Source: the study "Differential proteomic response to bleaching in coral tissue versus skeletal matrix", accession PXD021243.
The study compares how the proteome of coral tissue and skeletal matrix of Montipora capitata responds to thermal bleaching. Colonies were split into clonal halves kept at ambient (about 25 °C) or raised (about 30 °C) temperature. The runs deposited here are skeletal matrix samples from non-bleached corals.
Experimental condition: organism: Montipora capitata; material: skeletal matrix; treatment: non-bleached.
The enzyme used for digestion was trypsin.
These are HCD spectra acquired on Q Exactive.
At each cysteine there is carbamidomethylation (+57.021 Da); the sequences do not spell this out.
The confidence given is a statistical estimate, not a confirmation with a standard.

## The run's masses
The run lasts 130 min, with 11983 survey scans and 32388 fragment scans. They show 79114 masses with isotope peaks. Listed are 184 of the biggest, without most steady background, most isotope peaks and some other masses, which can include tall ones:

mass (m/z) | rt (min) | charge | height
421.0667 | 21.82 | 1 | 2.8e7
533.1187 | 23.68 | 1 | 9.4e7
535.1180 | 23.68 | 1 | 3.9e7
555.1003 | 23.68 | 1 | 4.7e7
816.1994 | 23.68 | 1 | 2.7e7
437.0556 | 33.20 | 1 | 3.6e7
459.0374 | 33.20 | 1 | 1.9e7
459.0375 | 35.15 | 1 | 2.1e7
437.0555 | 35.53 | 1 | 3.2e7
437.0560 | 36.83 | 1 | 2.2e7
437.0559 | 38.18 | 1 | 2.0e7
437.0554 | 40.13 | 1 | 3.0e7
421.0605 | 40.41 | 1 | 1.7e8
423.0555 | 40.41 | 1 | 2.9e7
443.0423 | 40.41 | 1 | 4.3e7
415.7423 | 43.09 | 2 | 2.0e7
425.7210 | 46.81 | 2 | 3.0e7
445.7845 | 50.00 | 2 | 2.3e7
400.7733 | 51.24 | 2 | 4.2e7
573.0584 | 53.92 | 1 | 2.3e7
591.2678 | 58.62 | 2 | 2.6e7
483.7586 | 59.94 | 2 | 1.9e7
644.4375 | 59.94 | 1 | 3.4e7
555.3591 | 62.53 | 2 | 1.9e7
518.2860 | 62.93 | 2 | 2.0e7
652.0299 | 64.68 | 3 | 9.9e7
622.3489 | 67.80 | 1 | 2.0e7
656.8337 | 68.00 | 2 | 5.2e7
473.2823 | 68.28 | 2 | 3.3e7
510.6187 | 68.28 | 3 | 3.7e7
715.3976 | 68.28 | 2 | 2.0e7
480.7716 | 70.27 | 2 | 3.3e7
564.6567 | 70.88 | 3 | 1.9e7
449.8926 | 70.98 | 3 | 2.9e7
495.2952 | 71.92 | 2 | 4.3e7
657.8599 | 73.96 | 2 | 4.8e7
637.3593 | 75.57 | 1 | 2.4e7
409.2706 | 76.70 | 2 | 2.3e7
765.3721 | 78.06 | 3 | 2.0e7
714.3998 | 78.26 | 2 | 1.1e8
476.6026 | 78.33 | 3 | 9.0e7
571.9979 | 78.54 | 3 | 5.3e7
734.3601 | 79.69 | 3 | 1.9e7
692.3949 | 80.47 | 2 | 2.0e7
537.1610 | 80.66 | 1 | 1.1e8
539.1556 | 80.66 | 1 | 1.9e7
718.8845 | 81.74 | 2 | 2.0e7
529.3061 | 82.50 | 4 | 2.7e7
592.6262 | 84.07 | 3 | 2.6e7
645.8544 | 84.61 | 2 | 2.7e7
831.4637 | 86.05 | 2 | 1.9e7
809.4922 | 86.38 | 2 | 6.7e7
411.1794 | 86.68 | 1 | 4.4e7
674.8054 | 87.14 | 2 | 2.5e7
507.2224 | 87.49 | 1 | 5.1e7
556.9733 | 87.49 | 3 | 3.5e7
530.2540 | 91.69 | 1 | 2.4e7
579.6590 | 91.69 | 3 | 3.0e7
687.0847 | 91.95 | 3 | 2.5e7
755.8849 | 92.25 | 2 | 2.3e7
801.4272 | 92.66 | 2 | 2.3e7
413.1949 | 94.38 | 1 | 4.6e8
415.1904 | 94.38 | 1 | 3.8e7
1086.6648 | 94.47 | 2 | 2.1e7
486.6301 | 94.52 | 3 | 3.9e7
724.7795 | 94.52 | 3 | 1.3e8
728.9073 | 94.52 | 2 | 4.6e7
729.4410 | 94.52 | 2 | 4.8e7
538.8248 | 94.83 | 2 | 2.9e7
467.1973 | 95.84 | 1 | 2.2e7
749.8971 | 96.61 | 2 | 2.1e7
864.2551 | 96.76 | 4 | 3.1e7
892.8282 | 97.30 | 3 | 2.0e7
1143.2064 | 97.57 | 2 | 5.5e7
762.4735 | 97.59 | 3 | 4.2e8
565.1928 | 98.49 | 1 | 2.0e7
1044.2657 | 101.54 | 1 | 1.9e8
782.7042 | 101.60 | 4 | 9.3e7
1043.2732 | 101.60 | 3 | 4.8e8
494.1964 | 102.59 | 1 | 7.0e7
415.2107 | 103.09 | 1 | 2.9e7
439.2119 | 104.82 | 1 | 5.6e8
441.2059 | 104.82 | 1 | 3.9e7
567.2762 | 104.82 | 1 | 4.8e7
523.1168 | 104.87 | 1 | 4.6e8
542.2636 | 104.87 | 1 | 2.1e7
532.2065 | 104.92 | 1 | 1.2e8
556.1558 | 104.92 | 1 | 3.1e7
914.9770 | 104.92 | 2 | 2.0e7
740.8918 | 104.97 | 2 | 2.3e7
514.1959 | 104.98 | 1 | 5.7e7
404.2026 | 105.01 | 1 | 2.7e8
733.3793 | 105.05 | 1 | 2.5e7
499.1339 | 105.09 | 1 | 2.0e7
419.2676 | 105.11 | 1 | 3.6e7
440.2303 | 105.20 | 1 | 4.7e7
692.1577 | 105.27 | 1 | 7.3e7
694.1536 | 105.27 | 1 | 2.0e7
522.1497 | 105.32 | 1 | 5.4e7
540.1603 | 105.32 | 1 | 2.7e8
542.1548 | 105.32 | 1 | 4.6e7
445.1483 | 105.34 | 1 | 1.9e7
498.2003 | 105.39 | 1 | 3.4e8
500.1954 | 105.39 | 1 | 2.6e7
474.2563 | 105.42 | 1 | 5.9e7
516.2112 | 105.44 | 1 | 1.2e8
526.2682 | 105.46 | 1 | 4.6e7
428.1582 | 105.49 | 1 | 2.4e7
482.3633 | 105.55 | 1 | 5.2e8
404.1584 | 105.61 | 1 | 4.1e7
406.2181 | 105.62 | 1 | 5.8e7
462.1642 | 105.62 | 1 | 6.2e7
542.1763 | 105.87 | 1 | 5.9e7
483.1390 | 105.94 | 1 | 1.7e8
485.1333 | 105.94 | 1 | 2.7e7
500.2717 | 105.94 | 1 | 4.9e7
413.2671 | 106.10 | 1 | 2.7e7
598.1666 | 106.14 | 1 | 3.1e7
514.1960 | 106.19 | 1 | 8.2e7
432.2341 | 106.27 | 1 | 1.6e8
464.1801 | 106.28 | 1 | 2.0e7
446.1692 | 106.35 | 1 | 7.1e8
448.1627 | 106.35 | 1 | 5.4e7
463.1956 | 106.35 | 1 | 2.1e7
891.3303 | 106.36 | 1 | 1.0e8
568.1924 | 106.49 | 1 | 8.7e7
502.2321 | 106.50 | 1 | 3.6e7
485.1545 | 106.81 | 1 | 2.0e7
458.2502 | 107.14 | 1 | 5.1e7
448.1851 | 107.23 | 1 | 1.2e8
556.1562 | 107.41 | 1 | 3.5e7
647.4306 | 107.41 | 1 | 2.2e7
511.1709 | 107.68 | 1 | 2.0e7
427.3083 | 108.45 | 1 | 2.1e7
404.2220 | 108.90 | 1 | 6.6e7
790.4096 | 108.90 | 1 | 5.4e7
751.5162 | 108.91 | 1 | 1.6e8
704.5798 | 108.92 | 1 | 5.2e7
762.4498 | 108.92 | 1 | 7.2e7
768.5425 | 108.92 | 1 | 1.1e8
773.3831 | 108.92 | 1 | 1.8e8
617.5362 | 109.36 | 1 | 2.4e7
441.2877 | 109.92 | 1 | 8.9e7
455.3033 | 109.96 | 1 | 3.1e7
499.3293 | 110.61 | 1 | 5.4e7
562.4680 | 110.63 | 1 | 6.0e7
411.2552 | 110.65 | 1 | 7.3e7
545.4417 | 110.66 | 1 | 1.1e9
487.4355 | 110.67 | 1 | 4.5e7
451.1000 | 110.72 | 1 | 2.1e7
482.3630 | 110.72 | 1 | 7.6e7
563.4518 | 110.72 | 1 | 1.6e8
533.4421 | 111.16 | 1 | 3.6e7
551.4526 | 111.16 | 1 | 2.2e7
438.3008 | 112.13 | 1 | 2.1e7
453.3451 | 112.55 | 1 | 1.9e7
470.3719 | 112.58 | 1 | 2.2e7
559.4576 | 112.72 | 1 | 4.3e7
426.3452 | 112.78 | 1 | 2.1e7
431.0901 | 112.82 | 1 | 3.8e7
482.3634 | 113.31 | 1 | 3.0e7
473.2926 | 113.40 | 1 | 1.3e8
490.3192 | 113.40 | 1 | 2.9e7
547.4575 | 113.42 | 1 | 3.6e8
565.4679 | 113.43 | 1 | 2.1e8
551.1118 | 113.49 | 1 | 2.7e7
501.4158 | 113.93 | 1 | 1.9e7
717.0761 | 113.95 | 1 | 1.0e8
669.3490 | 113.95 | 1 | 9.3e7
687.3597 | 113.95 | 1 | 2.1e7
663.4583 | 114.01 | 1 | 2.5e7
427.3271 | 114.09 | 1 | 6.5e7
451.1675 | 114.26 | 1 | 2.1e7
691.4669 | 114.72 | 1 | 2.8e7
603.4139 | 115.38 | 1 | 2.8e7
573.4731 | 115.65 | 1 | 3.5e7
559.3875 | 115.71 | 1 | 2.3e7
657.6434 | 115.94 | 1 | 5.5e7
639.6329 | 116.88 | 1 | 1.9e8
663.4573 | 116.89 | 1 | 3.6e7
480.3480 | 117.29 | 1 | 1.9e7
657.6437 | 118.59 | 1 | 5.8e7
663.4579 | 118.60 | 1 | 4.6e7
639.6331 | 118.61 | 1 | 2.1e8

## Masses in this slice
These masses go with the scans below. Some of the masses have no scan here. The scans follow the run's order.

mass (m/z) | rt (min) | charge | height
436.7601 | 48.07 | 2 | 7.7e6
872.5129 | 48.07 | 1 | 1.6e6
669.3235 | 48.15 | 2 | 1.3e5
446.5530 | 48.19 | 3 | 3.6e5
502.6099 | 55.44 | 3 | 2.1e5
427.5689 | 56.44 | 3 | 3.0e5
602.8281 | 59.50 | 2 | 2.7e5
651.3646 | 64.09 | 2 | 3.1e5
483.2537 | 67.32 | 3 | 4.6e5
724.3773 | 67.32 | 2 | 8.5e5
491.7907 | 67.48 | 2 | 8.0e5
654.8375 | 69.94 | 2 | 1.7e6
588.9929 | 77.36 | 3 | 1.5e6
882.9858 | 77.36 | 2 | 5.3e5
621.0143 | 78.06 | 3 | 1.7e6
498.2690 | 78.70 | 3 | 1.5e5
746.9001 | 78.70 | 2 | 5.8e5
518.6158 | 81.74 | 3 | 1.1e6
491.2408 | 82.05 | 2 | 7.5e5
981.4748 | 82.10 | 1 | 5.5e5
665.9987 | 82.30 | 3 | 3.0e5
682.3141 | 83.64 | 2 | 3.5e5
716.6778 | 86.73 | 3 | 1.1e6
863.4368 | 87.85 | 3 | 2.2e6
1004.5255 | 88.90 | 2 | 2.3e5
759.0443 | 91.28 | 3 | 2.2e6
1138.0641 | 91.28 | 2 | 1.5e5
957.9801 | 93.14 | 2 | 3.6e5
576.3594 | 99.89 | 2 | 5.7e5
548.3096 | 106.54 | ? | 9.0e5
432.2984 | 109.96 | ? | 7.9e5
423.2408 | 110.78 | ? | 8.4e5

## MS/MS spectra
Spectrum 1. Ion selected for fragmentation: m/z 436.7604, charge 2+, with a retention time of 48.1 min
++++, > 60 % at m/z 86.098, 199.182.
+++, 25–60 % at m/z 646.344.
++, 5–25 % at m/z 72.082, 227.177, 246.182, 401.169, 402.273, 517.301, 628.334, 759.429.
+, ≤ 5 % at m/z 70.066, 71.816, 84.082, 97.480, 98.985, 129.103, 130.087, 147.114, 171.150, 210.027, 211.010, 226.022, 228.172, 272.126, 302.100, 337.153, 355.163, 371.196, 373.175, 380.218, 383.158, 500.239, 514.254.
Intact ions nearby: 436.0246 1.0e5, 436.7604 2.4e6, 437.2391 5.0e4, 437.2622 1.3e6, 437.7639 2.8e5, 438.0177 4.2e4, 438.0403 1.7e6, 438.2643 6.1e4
Suggested sequence: LIEDGVVK
Chance of being right: 0.99
Ions assigned:
V immonium: 72.082
K-NH3 immonium: 84.082
L/I immonium: 86.098
y1-H2O: 129.103
y1-NH3: 130.087
y1: 147.114
a2: 199.182
b2: 227.177
y2-H2O: 228.172
y2: 246.182
int DGV: 272.126
int EDG: 302.100
int DGVV: 371.196
y7++: 380.218
int EDGV: 401.169
y4: 402.273
y5: 517.301
y6-H2O: 628.334
y6: 646.344
y7: 759.429

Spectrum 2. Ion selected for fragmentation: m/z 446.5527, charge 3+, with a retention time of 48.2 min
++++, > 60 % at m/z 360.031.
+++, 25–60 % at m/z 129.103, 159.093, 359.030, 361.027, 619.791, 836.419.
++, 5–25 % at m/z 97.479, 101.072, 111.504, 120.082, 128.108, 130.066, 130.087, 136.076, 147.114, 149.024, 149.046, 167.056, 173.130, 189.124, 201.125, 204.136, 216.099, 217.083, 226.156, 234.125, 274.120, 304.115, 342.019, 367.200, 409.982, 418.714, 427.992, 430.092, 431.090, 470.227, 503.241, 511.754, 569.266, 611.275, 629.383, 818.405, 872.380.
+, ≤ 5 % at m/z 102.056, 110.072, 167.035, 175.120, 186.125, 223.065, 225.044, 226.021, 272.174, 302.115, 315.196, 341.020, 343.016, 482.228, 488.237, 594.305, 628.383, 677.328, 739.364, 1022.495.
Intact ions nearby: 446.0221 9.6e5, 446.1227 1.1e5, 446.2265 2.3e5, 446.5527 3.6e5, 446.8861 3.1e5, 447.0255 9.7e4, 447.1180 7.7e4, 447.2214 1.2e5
Suggested sequence: VTDWPKEDYGK
Chance of being right: 0.99
Ions assigned:
E immonium: 102.056
y1-H2O: 129.103
y1-NH3: 130.087
Y immonium: 136.076
y1: 147.114
W immonium: 159.093
a2: 173.130
y2-H2O: 186.125
b2: 201.125
y2: 204.136
y3: 367.200
y7++: 418.714
int PKED: 470.227
y4: 482.228
y8-NH3++: 503.241
y8++: 511.754
y9++: 569.266
y5: 611.275
y10++: 619.791
y6: 739.364
y7-H2O: 818.405
y7: 836.419
y8: 1022.495

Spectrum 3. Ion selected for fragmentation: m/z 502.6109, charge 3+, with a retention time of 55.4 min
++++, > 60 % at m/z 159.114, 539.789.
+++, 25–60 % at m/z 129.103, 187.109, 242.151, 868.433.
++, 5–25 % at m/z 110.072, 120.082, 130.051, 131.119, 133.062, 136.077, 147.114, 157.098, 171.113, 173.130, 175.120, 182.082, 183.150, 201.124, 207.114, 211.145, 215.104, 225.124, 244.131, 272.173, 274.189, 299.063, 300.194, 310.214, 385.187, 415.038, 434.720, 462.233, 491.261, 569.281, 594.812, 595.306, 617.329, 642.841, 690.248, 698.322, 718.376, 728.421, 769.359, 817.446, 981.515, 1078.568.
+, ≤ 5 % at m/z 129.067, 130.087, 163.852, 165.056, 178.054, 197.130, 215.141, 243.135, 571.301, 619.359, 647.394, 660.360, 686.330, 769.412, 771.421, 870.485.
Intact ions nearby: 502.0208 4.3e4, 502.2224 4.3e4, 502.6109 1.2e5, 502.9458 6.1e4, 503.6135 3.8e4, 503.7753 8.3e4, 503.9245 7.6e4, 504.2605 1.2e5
Suggested sequence: SVLQPLVAEHQER
Chance of being right: 0.99
Ions assigned:
H immonium: 110.072
a2: 159.114
int VA: 171.113
y1: 175.120
int PL-CO: 183.150
b2: 187.109
int PL: 211.145
int LQ: 242.151
b3: 300.194
int PLV: 310.214
y6++: 385.187
y7++: 434.720
y8++: 491.261
y9++: 539.789
y4: 569.281
y10-H2O++: 594.812
y10-NH3++: 595.306
y11++: 660.360
y5: 698.322
y6: 769.359
y7: 868.433
y8: 981.515
y9: 1078.568

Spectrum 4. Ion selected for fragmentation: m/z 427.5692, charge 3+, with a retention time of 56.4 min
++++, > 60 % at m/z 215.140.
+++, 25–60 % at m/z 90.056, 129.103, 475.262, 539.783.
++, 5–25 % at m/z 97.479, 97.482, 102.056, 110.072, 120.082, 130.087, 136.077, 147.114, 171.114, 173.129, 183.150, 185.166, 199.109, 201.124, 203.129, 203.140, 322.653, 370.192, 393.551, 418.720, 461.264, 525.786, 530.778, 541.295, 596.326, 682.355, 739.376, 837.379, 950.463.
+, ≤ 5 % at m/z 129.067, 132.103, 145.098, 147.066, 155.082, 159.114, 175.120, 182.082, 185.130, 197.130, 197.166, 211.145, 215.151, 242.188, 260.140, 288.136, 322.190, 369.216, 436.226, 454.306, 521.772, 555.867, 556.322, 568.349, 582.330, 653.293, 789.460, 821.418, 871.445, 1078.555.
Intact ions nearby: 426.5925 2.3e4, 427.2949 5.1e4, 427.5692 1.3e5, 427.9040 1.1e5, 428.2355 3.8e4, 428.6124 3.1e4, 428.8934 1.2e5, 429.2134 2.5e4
Suggested sequence: KLSESHGPLELA
Chance of being right: 0.99
Ions assigned:
y1: 90.056
E immonium: 102.056
H immonium: 110.072
y2-H2O: 185.130
y2: 203.140
b2: 242.188
b7++: 370.192
b8++: 418.720
b9++: 475.262
b10-H2O++: 530.778
b10++: 539.783
b11++: 596.326
b6: 682.355
b7: 739.376
b10: 1078.555

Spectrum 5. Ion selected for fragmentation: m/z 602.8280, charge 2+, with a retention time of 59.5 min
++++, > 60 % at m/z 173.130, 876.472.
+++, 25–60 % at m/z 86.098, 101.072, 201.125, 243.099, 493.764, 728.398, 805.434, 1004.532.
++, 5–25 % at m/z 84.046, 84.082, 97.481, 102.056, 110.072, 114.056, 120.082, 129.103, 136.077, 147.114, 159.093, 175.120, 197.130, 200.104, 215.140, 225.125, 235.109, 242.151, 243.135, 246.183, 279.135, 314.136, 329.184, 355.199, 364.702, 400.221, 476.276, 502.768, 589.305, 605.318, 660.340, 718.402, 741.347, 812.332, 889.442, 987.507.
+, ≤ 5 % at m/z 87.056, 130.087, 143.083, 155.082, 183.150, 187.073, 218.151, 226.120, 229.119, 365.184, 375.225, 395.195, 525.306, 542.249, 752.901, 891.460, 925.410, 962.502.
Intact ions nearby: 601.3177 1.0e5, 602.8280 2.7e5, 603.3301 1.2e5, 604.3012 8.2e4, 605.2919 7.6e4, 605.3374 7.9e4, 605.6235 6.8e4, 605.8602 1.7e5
Suggested sequence: SLQASLETEVK
Chance of being right: 0.99
Ions assigned:
E-H2O immonium: 84.046
K-NH3 immonium: 84.082
L/I immonium: 86.098
Q immonium: 101.072
E immonium: 102.056
y1-H2O: 129.103
y1-NH3: 130.087
y1: 147.114
a2: 173.130
int QA: 200.104
b2: 201.125
int LE-CO: 215.140
int LE-H2O: 225.125
int EV: 229.119
int LQ: 242.151
int LE: 243.135
y2: 246.183
b3: 329.184
y3: 375.225
b4: 400.221
y4: 476.276
y9-H2O++: 493.764
y9++: 502.768
y5: 605.318
y6: 718.402
y7: 805.434
y8: 876.472
y9-NH3: 987.507
y9: 1004.532

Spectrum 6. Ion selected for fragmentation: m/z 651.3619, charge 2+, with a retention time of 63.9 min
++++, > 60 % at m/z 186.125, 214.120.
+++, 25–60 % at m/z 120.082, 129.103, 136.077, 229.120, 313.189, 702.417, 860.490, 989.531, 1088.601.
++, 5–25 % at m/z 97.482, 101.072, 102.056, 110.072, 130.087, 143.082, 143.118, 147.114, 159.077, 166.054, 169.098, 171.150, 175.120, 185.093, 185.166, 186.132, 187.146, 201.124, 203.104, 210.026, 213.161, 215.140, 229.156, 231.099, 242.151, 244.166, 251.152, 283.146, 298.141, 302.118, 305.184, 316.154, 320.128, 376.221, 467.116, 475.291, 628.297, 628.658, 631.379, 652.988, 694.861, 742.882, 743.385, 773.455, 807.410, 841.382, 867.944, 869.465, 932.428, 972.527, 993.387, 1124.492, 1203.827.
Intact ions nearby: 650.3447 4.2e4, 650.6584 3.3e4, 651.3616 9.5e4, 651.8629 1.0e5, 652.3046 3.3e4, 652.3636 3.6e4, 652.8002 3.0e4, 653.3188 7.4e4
Suggested sequence: NVVESAAGVVASAK
Chance of being right: 0.99
Ions assigned:
E immonium: 102.056
y1-H2O: 129.103
y1-NH3: 130.087
int AA: 143.082
y1: 147.114
int SA: 159.077
a2: 186.125
y2-NH3: 201.124
b2: 214.120
int VE: 229.120
int VES-H2O: 298.141
y3: 305.184
b3: 313.189
int VES: 316.154
y4: 376.221
y5: 475.291
y7: 631.379
y8: 702.417
y9: 773.455
y10: 860.490
y11: 989.531
y12: 1088.601

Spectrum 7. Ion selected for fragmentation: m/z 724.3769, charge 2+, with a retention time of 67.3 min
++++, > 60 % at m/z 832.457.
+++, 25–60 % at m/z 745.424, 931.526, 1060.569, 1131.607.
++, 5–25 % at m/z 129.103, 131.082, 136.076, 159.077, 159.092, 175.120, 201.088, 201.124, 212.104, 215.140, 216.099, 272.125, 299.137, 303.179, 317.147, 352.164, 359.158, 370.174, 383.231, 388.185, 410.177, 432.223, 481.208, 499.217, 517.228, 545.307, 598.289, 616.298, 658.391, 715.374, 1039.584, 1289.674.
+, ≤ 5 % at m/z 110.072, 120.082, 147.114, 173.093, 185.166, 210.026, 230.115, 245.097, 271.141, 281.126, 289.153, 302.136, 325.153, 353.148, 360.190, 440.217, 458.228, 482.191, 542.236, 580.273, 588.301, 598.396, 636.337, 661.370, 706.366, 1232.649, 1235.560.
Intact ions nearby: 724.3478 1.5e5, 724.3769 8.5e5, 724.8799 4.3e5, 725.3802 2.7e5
Suggested sequence: SAGTAEVSSILEQR
Chance of being right: 0.99
Ions assigned:
a2: 131.082
b2: 159.077
int TA: 173.093
y1: 175.120
int AE: 201.088
int SI: 201.124
int AGT-H2O: 212.104
b3: 216.099
int AGT: 230.115
a4: 289.153
b4-H2O: 299.137
int TAE: 302.136
y2: 303.179
b4: 317.147
int GTAE: 359.158
a5: 360.190
b5-H2O: 370.174
b5: 388.185
y3: 432.223
b6-H2O: 499.217
b6: 517.228
y4: 545.307
a7: 588.301
b7-H2O: 598.289
b7: 616.298
y12-H2O++: 636.337
y5: 658.391
precursor-H2O++: 715.374
y6: 745.424
y7: 832.457
y8: 931.526
y9: 1060.569
y10: 1131.607
y11: 1232.649
y12: 1289.674

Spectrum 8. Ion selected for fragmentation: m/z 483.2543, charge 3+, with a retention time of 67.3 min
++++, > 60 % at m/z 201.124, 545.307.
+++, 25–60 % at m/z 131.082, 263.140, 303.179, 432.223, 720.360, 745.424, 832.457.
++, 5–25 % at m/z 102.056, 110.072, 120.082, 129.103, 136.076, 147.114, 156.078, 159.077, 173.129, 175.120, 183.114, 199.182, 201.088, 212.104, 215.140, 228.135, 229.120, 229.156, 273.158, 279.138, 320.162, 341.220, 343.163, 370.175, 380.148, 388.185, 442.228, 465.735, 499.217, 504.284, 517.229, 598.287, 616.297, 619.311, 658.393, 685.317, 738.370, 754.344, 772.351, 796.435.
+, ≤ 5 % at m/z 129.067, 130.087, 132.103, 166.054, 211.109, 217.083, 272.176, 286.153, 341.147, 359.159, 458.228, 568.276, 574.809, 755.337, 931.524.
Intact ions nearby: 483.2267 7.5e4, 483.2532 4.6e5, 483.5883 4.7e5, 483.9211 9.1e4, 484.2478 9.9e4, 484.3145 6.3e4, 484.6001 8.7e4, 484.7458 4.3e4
Same neutral mass as scan 7, in a different charge state and at about the same time. Shared peaks include scan 7's y1, y2, y3, y4, y5, y6, y7 and y8.
Suggested sequence: SAGTAEVSSILEQR
Chance of being right: 0.99
Ions assigned:
E immonium: 102.056
int AG: 129.067
a2: 131.082
b2: 159.077
int SI-CO: 173.129
y1: 175.120
int SI-H2O: 183.114
int AE: 201.088
int SI: 201.124
int EV-H2O: 211.109
int EV: 229.120
y4++: 273.158
y2-NH3: 286.153
y2: 303.179
int GTAE: 359.159
b5-H2O: 370.175
b5: 388.185
y3: 432.223
b6-H2O: 499.217
b6: 517.229
y4: 545.307
b7-H2O: 598.287
b7: 616.297
y5: 658.393
b8-H2O: 685.317
y6: 745.424
b9-H2O: 772.351
y7: 832.457
y8: 931.524

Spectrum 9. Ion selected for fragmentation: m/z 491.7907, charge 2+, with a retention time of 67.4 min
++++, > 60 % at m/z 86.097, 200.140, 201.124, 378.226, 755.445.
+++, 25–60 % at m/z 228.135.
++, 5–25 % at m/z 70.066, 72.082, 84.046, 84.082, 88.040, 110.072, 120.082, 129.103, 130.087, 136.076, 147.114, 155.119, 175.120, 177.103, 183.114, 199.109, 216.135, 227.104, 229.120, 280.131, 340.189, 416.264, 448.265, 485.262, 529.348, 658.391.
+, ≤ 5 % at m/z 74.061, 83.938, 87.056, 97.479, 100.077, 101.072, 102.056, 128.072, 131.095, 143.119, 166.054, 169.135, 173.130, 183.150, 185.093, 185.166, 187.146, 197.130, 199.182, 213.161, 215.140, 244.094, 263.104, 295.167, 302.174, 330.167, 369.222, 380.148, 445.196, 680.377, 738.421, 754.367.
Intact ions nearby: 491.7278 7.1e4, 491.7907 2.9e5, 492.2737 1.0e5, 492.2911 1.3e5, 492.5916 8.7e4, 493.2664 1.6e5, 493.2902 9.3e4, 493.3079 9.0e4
Suggested sequence: NLPELLQR
Chance of being right: 0.98
Ions assigned:
P immonium: 70.066
E-H2O immonium: 84.046
L/I immonium: 86.097
a1: 87.056
Q immonium: 101.072
E immonium: 102.056
y1: 175.120
int PE-CO: 199.109
a2: 200.140
int PE: 227.104
b2: 228.135
int LPE: 340.189
y6-H2O++: 369.222
y6++: 378.226
y3: 416.264
y4: 529.348
y5: 658.391
y6-NH3: 738.421
y6: 755.445

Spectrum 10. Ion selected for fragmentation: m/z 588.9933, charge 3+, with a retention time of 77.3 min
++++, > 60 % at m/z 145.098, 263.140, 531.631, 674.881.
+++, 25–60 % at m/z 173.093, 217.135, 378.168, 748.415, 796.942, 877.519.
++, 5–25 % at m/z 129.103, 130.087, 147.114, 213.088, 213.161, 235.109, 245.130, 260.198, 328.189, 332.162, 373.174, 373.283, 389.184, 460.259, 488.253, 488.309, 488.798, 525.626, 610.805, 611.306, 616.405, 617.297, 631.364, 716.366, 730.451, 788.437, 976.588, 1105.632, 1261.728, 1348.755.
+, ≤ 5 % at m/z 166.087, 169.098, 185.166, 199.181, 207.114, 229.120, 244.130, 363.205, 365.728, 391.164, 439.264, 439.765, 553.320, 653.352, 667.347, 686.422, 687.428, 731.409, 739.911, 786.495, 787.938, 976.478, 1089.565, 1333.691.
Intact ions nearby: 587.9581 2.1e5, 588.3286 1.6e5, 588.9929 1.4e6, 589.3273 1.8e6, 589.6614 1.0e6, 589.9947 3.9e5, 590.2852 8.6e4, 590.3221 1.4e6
Suggested sequence: TAPFSGVEVFNKN[+0.9840]LLK
Chance of being right: 0.99
Ions assigned:
y1-H2O: 129.103
y1-NH3: 130.087
a2: 145.098
y1: 147.114
int AP: 169.098
b2: 173.093
int FS-CO: 207.114
int PF-CO: 217.135
int VE: 229.120
int FS: 235.109
int KN[+0.9840]: 244.130
int PF: 245.130
y2: 260.198
int VEV: 328.189
int PFS: 332.162
y6++: 365.728
int SGVE: 373.174
y3: 373.283
int PFSG: 389.184
y7++: 439.264
y7++ isotope: 439.765
int PFSGV: 488.253
y4: 488.309
y8++: 488.798
y14+++: 531.631
y9++: 553.320
y5: 616.405
int PFSGVE: 617.297
y11++: 631.364
y12++: 674.881
y6: 730.451
y13++: 748.415
y14-H2O++: 787.938
y14-NH3++: 788.437
y14++: 796.942
y7: 877.519
y8: 976.588
y9: 1105.632
y11: 1261.728
y12: 1348.755

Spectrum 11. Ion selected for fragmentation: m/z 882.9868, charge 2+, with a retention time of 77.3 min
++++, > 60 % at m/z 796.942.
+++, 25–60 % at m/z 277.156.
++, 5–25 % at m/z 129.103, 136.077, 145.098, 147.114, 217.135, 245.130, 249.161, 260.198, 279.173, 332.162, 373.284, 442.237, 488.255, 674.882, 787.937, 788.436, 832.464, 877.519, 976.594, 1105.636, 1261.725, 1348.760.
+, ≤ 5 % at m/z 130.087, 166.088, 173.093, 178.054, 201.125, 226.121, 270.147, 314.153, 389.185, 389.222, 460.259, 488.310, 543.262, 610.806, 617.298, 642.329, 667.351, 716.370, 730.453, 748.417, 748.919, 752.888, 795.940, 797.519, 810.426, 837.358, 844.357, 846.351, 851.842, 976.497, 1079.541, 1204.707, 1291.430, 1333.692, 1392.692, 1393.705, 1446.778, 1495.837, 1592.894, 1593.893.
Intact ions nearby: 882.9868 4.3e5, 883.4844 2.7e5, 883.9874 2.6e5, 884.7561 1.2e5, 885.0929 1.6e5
Same neutral mass as scan 10, at another charge and at about the same time. Recurring here: scan 10's y7, y8, y9, y11, y12, y12++, y13++ and y14++.
Suggested sequence: TAPFSGVEVFNKN[+0.9840]LLK
Chance of being right: 0.95
Ions assigned:
y1-H2O: 129.103
y1-NH3: 130.087
a2: 145.098
y1: 147.114
b2: 173.093
int PF-CO: 217.135
int PF: 245.130
y2: 260.198
b3: 270.147
int PFS-H2O: 314.153
int PFS: 332.162
y3: 373.284
int PFSG: 389.185
int PFSGV: 488.255
y4: 488.310
b6-H2O: 543.262
int PFSGVE: 617.298
b7-H2O: 642.329
y12++: 674.882
y6: 730.453
y13++: 748.417
y13++ isotope: 748.919
y14-H2O++: 787.937
y14-NH3++: 788.436
y14++: 796.942
y15++: 832.464
y7: 877.519
y8: 976.594
y9: 1105.636
y10: 1204.707
y11: 1261.725
y12: 1348.760
b13: 1392.692
b13 isotope: 1393.705
y13: 1495.837
y14: 1592.894
y14 isotope: 1593.893

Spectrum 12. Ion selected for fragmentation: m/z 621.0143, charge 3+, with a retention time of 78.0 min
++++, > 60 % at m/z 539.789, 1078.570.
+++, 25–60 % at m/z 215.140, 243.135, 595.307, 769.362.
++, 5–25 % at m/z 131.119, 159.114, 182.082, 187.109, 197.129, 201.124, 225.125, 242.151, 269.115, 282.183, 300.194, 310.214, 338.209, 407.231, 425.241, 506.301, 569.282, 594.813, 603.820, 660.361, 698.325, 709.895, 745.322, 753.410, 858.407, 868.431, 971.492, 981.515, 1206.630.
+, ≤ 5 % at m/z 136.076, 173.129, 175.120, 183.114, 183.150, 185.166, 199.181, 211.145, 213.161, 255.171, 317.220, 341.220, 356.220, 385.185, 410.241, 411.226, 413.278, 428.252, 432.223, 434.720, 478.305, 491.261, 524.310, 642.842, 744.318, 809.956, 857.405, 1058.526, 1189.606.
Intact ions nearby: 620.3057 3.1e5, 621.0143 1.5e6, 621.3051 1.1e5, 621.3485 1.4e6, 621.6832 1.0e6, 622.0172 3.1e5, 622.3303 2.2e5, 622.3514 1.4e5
Compared with scan 3, this peptide measures about 355.21 Da heavier. Shared peaks include that scan's y6++, y7, y7++, y8, y8++, y9, y9++ and y11++.
Suggested sequence: ELISVLQPLVAEHQER
Chance of being right: 0.99
Ions assigned:
int SV-CO: 159.114
int IS-CO: 173.129
y1: 175.120
int IS-H2O: 183.114
int PL-CO: 183.150
int VL-CO: 185.166
int SV: 187.109
int IS: 201.124
int PL: 211.145
int VL: 213.161
a2: 215.140
b2-H2O: 225.125
int LQ: 242.151
b2: 243.135
int ISV-H2O: 282.183
int ISV: 300.194
int PLV: 310.214
b3-H2O: 338.209
int VLQ: 341.220
b3: 356.220
y6++: 385.185
int LISV: 413.278
b4-H2O: 425.241
int SVLQ: 428.252
y3: 432.223
y7++: 434.720
y8++: 491.261
b5-H2O: 524.310
y9++: 539.789
y4: 569.282
y10-H2O++: 594.813
y10-NH3++: 595.307
y10++: 603.820
y11++: 660.361
y5: 698.325
y12++: 709.895
y13++: 753.410
y6: 769.362
y14++: 809.956
y7: 868.431
y8: 981.515
y9: 1078.570
y10-NH3: 1189.606
y10: 1206.630

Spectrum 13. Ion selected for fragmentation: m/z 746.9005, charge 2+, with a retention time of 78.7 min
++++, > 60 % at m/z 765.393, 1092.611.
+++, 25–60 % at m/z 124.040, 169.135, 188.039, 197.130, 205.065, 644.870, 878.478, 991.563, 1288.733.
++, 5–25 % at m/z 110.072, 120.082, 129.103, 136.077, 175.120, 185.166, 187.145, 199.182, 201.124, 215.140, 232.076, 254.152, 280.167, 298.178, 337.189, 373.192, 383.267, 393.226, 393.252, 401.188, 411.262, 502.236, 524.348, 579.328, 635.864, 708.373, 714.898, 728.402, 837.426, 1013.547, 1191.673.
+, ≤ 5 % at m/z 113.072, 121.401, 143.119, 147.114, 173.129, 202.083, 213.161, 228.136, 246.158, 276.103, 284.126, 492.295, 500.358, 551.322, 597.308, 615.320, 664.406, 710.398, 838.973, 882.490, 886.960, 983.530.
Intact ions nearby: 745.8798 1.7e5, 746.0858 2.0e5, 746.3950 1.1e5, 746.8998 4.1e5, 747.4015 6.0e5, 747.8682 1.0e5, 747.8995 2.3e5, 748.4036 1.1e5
Suggested sequence: GM[+15.9949]PVTLIGESVFAR
Chance of being right: 0.99
Ions assigned:
F immonium: 120.082
int PV-CO: 169.135
int VT-CO: 173.129
y1: 175.120
int TL-CO: 187.145
int PV: 197.130
int VT: 201.124
b2: 205.065
int TL: 215.140
y2: 246.158
int PVT-H2O: 280.167
int PVT: 298.178
b4-CH4SO: 337.189
a4: 373.192
y3: 393.226
b4: 401.188
int PVTL: 411.262
y4: 492.295
b5: 502.236
int PVTLI: 524.348
b6-CH4SO: 551.322
y5: 579.328
b6-H2O: 597.308
b6: 615.320
y12-H2O++: 635.864
y12++: 644.870
b7-CH4SO: 664.406
y6: 708.373
b7-H2O: 710.398
precursor-CH4SO++: 714.898
b7: 728.402
y7: 765.393
y8: 878.478
y9: 991.563
y10: 1092.611
y11: 1191.673
y12: 1288.733

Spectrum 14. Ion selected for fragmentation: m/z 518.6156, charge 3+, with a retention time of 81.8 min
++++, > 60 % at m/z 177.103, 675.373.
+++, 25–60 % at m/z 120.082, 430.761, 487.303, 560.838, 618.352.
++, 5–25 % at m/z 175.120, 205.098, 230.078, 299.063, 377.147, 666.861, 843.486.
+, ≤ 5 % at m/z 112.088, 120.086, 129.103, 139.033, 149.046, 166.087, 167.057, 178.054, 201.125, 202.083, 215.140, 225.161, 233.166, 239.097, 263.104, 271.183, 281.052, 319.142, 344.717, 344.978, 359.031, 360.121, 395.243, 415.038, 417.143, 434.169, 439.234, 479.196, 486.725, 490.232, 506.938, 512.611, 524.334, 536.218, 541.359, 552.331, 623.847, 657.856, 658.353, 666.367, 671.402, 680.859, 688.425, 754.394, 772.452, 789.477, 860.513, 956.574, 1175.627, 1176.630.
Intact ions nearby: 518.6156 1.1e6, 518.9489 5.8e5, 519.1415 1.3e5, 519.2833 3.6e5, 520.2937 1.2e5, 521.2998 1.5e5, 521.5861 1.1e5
Suggested sequence: GFNDFIATFPLRR
Chance of being right: 0.99
Ions assigned:
R-NH3 immonium: 112.088
F immonium: 120.082
y1: 175.120
a2: 177.103
int ND-CO: 202.083
b2: 205.098
int ND: 230.078
int DF: 263.104
y4++: 271.183
b3: 319.142
y5++: 344.717
int FND: 377.147
y6++: 395.243
b4-NH3: 417.143
y7++: 430.761
b4: 434.169
y8++: 487.303
int NDFI: 490.232
precursor-H2O+++: 512.611
y4-NH3: 524.334
y4: 541.359
y9++: 560.838
y10++: 618.352
y11-H2O++: 666.367
y11-NH3++: 666.861
y5-NH3: 671.402
y11++: 675.373
y5: 688.425
y6-NH3: 772.452
y6: 789.477
y7-NH3: 843.486
y7: 860.513
y8-NH3: 956.574

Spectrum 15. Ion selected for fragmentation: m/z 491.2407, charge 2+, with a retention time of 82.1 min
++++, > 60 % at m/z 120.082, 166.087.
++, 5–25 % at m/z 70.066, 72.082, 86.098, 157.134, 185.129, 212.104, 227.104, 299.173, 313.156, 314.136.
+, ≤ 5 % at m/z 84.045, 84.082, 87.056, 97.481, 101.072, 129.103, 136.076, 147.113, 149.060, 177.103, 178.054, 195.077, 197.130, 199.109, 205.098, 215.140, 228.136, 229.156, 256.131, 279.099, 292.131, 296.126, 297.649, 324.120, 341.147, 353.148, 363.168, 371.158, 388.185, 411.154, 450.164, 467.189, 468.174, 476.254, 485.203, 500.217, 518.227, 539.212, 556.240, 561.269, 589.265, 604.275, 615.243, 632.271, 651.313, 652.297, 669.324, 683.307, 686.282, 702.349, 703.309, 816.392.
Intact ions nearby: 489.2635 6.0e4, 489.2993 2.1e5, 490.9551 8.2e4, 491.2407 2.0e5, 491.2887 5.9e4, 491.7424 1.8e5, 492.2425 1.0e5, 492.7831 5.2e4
Suggested sequence: AINPESGFF
Chance of being right: 0.90
Ions assigned:
P immonium: 70.066
E-H2O immonium: 84.045
L/I immonium: 86.098
N immonium: 87.056
F immonium: 120.082
a2: 157.134
y1: 166.087
int GF-CO: 177.103
b2: 185.129
int PE-CO: 199.109
int GF: 205.098
int NP: 212.104
int PE: 227.104
int IN: 228.136
int SGF: 292.131
int PES-H2O: 296.126
b3: 299.173
y2: 313.156
int PES: 314.136
int NPE: 341.147
int PESG: 371.158
int PESGF: 518.227
b7-H2O: 651.313
b7-NH3: 652.297
b7: 669.324
y6: 683.307
b8: 816.392

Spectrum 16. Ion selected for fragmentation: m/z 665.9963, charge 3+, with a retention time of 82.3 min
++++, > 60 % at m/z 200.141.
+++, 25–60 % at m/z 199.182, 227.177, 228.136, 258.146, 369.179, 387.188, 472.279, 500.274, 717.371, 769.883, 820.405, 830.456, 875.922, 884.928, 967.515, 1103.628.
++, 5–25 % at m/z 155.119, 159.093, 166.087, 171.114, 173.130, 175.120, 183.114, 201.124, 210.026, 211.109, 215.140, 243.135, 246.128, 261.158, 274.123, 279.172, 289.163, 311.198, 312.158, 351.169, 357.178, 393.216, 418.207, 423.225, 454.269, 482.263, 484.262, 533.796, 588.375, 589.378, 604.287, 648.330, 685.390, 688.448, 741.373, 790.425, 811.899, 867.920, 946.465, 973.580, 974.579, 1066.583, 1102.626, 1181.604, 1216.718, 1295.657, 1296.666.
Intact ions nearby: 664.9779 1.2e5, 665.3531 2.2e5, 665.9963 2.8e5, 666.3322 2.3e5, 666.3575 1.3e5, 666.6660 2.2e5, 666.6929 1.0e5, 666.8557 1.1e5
Suggested sequence: NLETGWNDVHILWENR
Chance of being right: 0.99
Ions assigned:
W immonium: 159.093
y1: 175.120
int IL-CO: 199.182
a2: 200.141
b2-NH3: 211.109
int LE-CO: 215.140
int IL: 227.177
b2: 228.136
int LE: 243.135
y2: 289.163
b3: 357.178
y3: 418.207
y7++: 484.262
y8++: 533.796
y4: 604.287
y10++: 648.330
y5: 717.371
y11++: 741.373
y12++: 769.883
y13-NH3++: 811.899
y13++: 820.405
y6: 830.456
y14-H2O++: 875.922
y14++: 884.928
y7: 967.515
y8: 1066.583
y9: 1181.604
y10: 1295.657
y10 isotope: 1296.666

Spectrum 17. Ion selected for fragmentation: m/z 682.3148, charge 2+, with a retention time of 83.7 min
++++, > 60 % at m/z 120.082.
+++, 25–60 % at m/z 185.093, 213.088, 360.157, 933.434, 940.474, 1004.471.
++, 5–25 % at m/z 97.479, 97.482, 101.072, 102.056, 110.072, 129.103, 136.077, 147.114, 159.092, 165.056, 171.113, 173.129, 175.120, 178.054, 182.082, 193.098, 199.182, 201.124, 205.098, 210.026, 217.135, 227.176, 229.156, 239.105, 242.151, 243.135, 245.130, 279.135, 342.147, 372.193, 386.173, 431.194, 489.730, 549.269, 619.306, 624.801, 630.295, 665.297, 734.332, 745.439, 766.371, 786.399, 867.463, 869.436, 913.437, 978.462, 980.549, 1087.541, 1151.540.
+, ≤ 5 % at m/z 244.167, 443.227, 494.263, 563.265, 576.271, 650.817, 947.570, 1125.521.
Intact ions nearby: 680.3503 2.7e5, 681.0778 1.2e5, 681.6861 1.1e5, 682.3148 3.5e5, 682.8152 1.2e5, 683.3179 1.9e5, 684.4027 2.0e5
Suggested sequence: DPFAM[+15.9949]RPFFGY
Chance of being right: 0.99
Ions assigned:
F immonium: 120.082
Y immonium: 136.077
y1: 182.082
a2: 185.093
int FG: 205.098
b2: 213.088
int PF-CO: 217.135
y2: 239.105
int PF: 245.130
b3-H2O: 342.147
b3: 360.157
y3: 386.173
b4: 431.194
b8++: 489.730
b9++: 563.265
y9++: 576.271
int PFAM[+15.9949]R: 619.306
y10++: 624.801
y5: 630.295
b6: 734.332
y6: 786.399
y7-CH4SO: 869.436
y7: 933.434
y8-CH4SO: 940.474
b8: 978.462
y8: 1004.471
y9-CH4SO: 1087.541
b9: 1125.521
y9: 1151.540

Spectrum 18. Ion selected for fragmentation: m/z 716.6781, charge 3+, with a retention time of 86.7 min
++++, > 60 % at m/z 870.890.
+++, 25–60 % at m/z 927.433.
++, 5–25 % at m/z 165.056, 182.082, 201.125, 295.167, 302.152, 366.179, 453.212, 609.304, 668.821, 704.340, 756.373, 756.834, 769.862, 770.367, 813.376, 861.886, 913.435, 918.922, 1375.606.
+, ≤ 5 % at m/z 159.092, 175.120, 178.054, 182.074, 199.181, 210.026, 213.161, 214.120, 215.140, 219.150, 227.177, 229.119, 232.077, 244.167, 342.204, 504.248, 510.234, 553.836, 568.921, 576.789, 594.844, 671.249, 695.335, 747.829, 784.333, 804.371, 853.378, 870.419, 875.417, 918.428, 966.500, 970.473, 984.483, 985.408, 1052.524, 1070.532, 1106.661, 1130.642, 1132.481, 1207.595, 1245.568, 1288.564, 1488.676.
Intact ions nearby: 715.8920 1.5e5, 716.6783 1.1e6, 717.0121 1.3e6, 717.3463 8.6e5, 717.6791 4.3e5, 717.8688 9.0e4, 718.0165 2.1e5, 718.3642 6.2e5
Suggested sequence: DLHSGVFGGTVHEAMSDLIY
Chance of being right: 0.99
Ions assigned:
y1: 182.082
int LI-CO: 199.181
a2: 201.125
int LI: 227.177
b2: 229.119
y2: 295.167
int DLI: 342.204
b3: 366.179
b4: 453.212
b5: 510.234
b6: 609.304
b13++: 668.821
b14-H2O++: 695.335
b14++: 704.340
b7: 756.373
b15++: 769.862
y14++: 770.367
b16-H2O++: 804.371
b16++: 813.376
b17-H2O++: 861.886
b9: 870.419
b17++: 870.890
b18-H2O++: 918.428
b18-H2O++ isotope: 918.922
b18++: 927.433
b11-H2O: 1052.524
b11: 1070.532
b12: 1207.595

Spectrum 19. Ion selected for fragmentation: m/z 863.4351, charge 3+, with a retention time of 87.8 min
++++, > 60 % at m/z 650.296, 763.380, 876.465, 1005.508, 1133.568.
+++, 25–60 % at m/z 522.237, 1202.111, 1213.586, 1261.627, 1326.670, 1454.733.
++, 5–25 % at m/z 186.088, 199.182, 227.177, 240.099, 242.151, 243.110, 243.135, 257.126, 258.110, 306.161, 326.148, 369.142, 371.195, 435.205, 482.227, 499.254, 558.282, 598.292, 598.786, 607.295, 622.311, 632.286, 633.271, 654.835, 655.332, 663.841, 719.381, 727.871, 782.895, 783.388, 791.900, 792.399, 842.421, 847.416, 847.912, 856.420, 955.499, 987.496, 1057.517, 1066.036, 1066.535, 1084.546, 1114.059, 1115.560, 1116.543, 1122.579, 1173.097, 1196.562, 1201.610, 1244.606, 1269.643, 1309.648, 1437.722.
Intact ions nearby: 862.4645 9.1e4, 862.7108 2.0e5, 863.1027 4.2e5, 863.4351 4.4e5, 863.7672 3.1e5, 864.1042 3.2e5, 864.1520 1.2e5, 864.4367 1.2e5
Suggested sequence: LQIWDTAGQERFHTITTSYYR picked at isotope +2
Chance of being right: 0.35
Other contenders: EELLFLEMEQLEKEKHQSDGR, probability 0.05; another sequence or form, probability 0.60
Ions assigned for the first candidate:
b2: 242.151
b13-H2O++: 782.895
b13-NH3++: 783.388
b13++: 791.900
b13++ isotope: 792.399
b14++: 842.421
y8-NH3: 987.496
y18++: 1116.543

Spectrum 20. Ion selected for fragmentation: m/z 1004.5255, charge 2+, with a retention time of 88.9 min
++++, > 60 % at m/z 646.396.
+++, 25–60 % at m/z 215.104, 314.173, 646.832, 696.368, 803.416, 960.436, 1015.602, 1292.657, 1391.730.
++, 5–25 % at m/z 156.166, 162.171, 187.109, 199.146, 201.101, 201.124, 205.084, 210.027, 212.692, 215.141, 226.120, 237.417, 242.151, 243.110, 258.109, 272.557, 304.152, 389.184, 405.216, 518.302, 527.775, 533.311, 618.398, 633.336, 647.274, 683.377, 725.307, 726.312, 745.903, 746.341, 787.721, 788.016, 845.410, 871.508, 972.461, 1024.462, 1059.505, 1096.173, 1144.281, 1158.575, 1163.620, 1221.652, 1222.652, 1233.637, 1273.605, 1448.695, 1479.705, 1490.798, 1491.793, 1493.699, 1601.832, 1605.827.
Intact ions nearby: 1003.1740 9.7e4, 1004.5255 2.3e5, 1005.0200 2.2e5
Suggested sequence: KIGAYLPGAYEEVVDVVDA
Chance of being right: 0.99
Ions assigned:
int VD-CO: 187.109
int VV: 199.146
y2: 205.084
int VD: 215.104
int PGA: 226.120
int IGA: 242.151
y3: 304.152
int VVD: 314.173
int PGAY: 389.184
int IGAY: 405.216
b5: 533.311
a6: 618.398
b6: 646.396
b12++: 646.832
int PGAYEE: 647.274
b13++: 696.368
b14++: 745.903
b15++: 803.416
b9: 871.508
b11: 1163.620
b12: 1292.657
b13: 1391.730
b14: 1490.798
b14 isotope: 1491.793
b15: 1605.827

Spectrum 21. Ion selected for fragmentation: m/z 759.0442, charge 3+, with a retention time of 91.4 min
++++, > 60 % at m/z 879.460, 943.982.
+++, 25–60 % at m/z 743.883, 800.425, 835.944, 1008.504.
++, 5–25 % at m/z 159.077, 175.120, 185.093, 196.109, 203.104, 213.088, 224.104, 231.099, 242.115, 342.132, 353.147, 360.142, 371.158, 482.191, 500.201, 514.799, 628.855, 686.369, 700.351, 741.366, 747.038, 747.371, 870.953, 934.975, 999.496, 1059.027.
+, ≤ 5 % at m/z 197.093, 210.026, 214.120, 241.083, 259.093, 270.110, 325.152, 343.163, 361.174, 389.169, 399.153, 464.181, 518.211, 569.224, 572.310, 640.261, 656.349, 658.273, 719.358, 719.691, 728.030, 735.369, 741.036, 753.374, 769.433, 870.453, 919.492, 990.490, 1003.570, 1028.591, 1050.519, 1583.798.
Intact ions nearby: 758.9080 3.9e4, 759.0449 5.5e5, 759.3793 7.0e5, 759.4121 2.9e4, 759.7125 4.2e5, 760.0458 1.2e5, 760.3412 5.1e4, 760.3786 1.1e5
Suggested sequence: GTTEESAIDDLDEILNIRDR
Chance of being right: 0.99
Ions assigned:
b2: 159.077
y1: 175.120
int TT-H2O: 185.093
int TT: 203.104
int TE-H2O: 213.088
int TE: 231.099
int EE-H2O: 241.083
b3-H2O: 242.115
int EE: 259.093
int TEE-H2O: 342.132
int TEE: 360.142
a4: 361.174
b4-H2O: 371.158
b4: 389.169
b5-H2O: 500.201
y8++: 514.799
b5: 518.211
y9++: 572.310
y10++: 628.855
y5-NH3: 656.349
b7-H2O: 658.273
y11++: 686.369
y12-NH3++: 735.369
y12++: 743.883
precursor-NH3+++: 753.374
y6-NH3: 769.433
y13++: 800.425
y14++: 835.944
y15-H2O++: 870.453
y15-NH3++: 870.953
y15++: 879.460
y16-H2O++: 934.975
y16++: 943.982
y17-H2O++: 999.496
y17++: 1008.504
y8: 1028.591
y18-NH3++: 1050.519
y18++: 1059.027

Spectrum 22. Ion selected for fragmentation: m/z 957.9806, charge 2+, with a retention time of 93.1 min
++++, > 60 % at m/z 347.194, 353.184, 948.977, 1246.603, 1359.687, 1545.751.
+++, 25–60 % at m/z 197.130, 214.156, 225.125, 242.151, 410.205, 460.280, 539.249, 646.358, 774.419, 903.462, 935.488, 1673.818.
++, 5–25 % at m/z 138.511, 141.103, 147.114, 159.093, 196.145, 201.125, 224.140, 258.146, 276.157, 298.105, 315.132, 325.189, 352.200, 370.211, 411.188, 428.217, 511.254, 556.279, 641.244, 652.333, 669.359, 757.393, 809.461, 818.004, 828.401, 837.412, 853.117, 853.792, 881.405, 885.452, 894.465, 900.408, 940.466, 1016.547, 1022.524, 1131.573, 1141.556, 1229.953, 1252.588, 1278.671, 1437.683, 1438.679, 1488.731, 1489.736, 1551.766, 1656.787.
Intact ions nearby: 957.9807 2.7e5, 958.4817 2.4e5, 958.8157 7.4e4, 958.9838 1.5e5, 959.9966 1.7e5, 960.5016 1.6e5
Suggested sequence: QLQGEIDDLEQWIAEK
Chance of being right: 0.99
Ions assigned:
y1: 147.114
W immonium: 159.093
a2: 214.156
b2-H2O: 224.140
b2-NH3: 225.125
b2: 242.151
y2-H2O: 258.146
y2: 276.157
int QGE: 315.132
y3: 347.194
b3-H2O: 352.200
b3-NH3: 353.184
b3: 370.211
b4-NH3: 410.205
int LQGE: 428.217
y4: 460.280
b5-NH3: 539.249
b5: 556.279
y5: 646.358
b6-NH3: 652.333
b6: 669.359
y6-NH3: 757.393
y6: 774.419
y14-H2O++: 828.401
y14++: 837.412
b8-H2O: 881.405
y7-H2O: 885.452
y7: 903.462
precursor-H2O++: 948.977
y8: 1016.547
y9: 1131.573
y10: 1246.603
y11: 1359.687
b12-H2O: 1437.683
b12-H2O isotope: 1438.679
y12: 1488.731
y12 isotope: 1489.736
y13: 1545.751
y14-NH3: 1656.787
y14: 1673.818

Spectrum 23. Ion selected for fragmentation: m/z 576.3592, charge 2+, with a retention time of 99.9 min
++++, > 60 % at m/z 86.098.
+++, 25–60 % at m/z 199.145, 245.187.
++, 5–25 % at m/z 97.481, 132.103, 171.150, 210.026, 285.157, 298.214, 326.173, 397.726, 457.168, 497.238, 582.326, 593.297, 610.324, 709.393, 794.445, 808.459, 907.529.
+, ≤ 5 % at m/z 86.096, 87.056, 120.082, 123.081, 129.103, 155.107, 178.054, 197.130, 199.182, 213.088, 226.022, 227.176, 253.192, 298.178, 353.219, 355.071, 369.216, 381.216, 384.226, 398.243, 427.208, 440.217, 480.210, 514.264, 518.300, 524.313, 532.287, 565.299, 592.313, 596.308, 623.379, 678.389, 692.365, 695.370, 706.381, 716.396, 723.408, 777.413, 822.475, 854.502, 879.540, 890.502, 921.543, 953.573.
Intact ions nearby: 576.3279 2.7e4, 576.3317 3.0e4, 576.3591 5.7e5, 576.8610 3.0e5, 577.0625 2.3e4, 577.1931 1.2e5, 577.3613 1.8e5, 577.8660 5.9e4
Suggested sequence: VVVPDINGLLL
Chance of being right: 0.99
Ions assigned:
L/I immonium: 86.096
N immonium: 87.056
y1: 132.103
a2: 171.150
b2: 199.145
y2-H2O: 227.176
y2: 245.187
int ING: 285.157
b3: 298.214
int PDI: 326.173
int INGL: 398.243
int PDIN: 440.217
int PDING: 497.238
int PDINGL: 610.324
b6: 623.379
b8-NH3: 777.413
b8: 794.445
y8: 854.502
a9: 879.540
b9-NH3: 890.502
b9: 907.529
y9: 953.573

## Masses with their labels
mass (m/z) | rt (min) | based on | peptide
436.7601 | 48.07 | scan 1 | LIEDGVVK
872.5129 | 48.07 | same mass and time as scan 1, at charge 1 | LIEDGVVK
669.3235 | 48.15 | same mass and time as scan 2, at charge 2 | VTDWPKEDYGK
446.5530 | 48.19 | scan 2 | VTDWPKEDYGK
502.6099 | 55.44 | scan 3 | SVLQPLVAEHQER
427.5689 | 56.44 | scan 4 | KLSESHGPLELA
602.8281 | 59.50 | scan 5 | SLQASLETEVK
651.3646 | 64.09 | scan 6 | NVVESAAGVVASAK
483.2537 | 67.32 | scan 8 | SAGTAEVSSILEQR
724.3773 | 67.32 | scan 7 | SAGTAEVSSILEQR
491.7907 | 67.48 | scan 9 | NLPELLQR
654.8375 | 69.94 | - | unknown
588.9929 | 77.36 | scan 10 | TAPFSGVEVFNKN[+0.9840]LLK
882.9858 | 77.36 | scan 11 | TAPFSGVEVFNKN[+0.9840]LLK
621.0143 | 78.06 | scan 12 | ELISVLQPLVAEHQER
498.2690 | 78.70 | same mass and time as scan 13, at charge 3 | GM[+15.9949]PVTLIGESVFAR
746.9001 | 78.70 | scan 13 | GM[+15.9949]PVTLIGESVFAR
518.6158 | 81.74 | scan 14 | GFNDFIATFPLRR
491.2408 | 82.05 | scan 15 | AINPESGFF
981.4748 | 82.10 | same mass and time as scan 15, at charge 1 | AINPESGFF
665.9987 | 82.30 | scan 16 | NLETGWNDVHILWENR
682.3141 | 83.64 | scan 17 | DPFAM[+15.9949]RPFFGY
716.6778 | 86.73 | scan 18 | DLHSGVFGGTVHEAMSDLIY
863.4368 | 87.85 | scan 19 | LQIWDTAGQERFHTITTSYYR picked at isotope +2 (only a guess)
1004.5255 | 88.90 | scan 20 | KIGAYLPGAYEEVVDVVDA
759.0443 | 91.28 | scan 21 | GTTEESAIDDLDEILNIRDR
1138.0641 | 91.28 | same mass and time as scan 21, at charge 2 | GTTEESAIDDLDEILNIRDR
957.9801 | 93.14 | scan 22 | QLQGEIDDLEQWIAEK
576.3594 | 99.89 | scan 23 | VVVPDINGLLL
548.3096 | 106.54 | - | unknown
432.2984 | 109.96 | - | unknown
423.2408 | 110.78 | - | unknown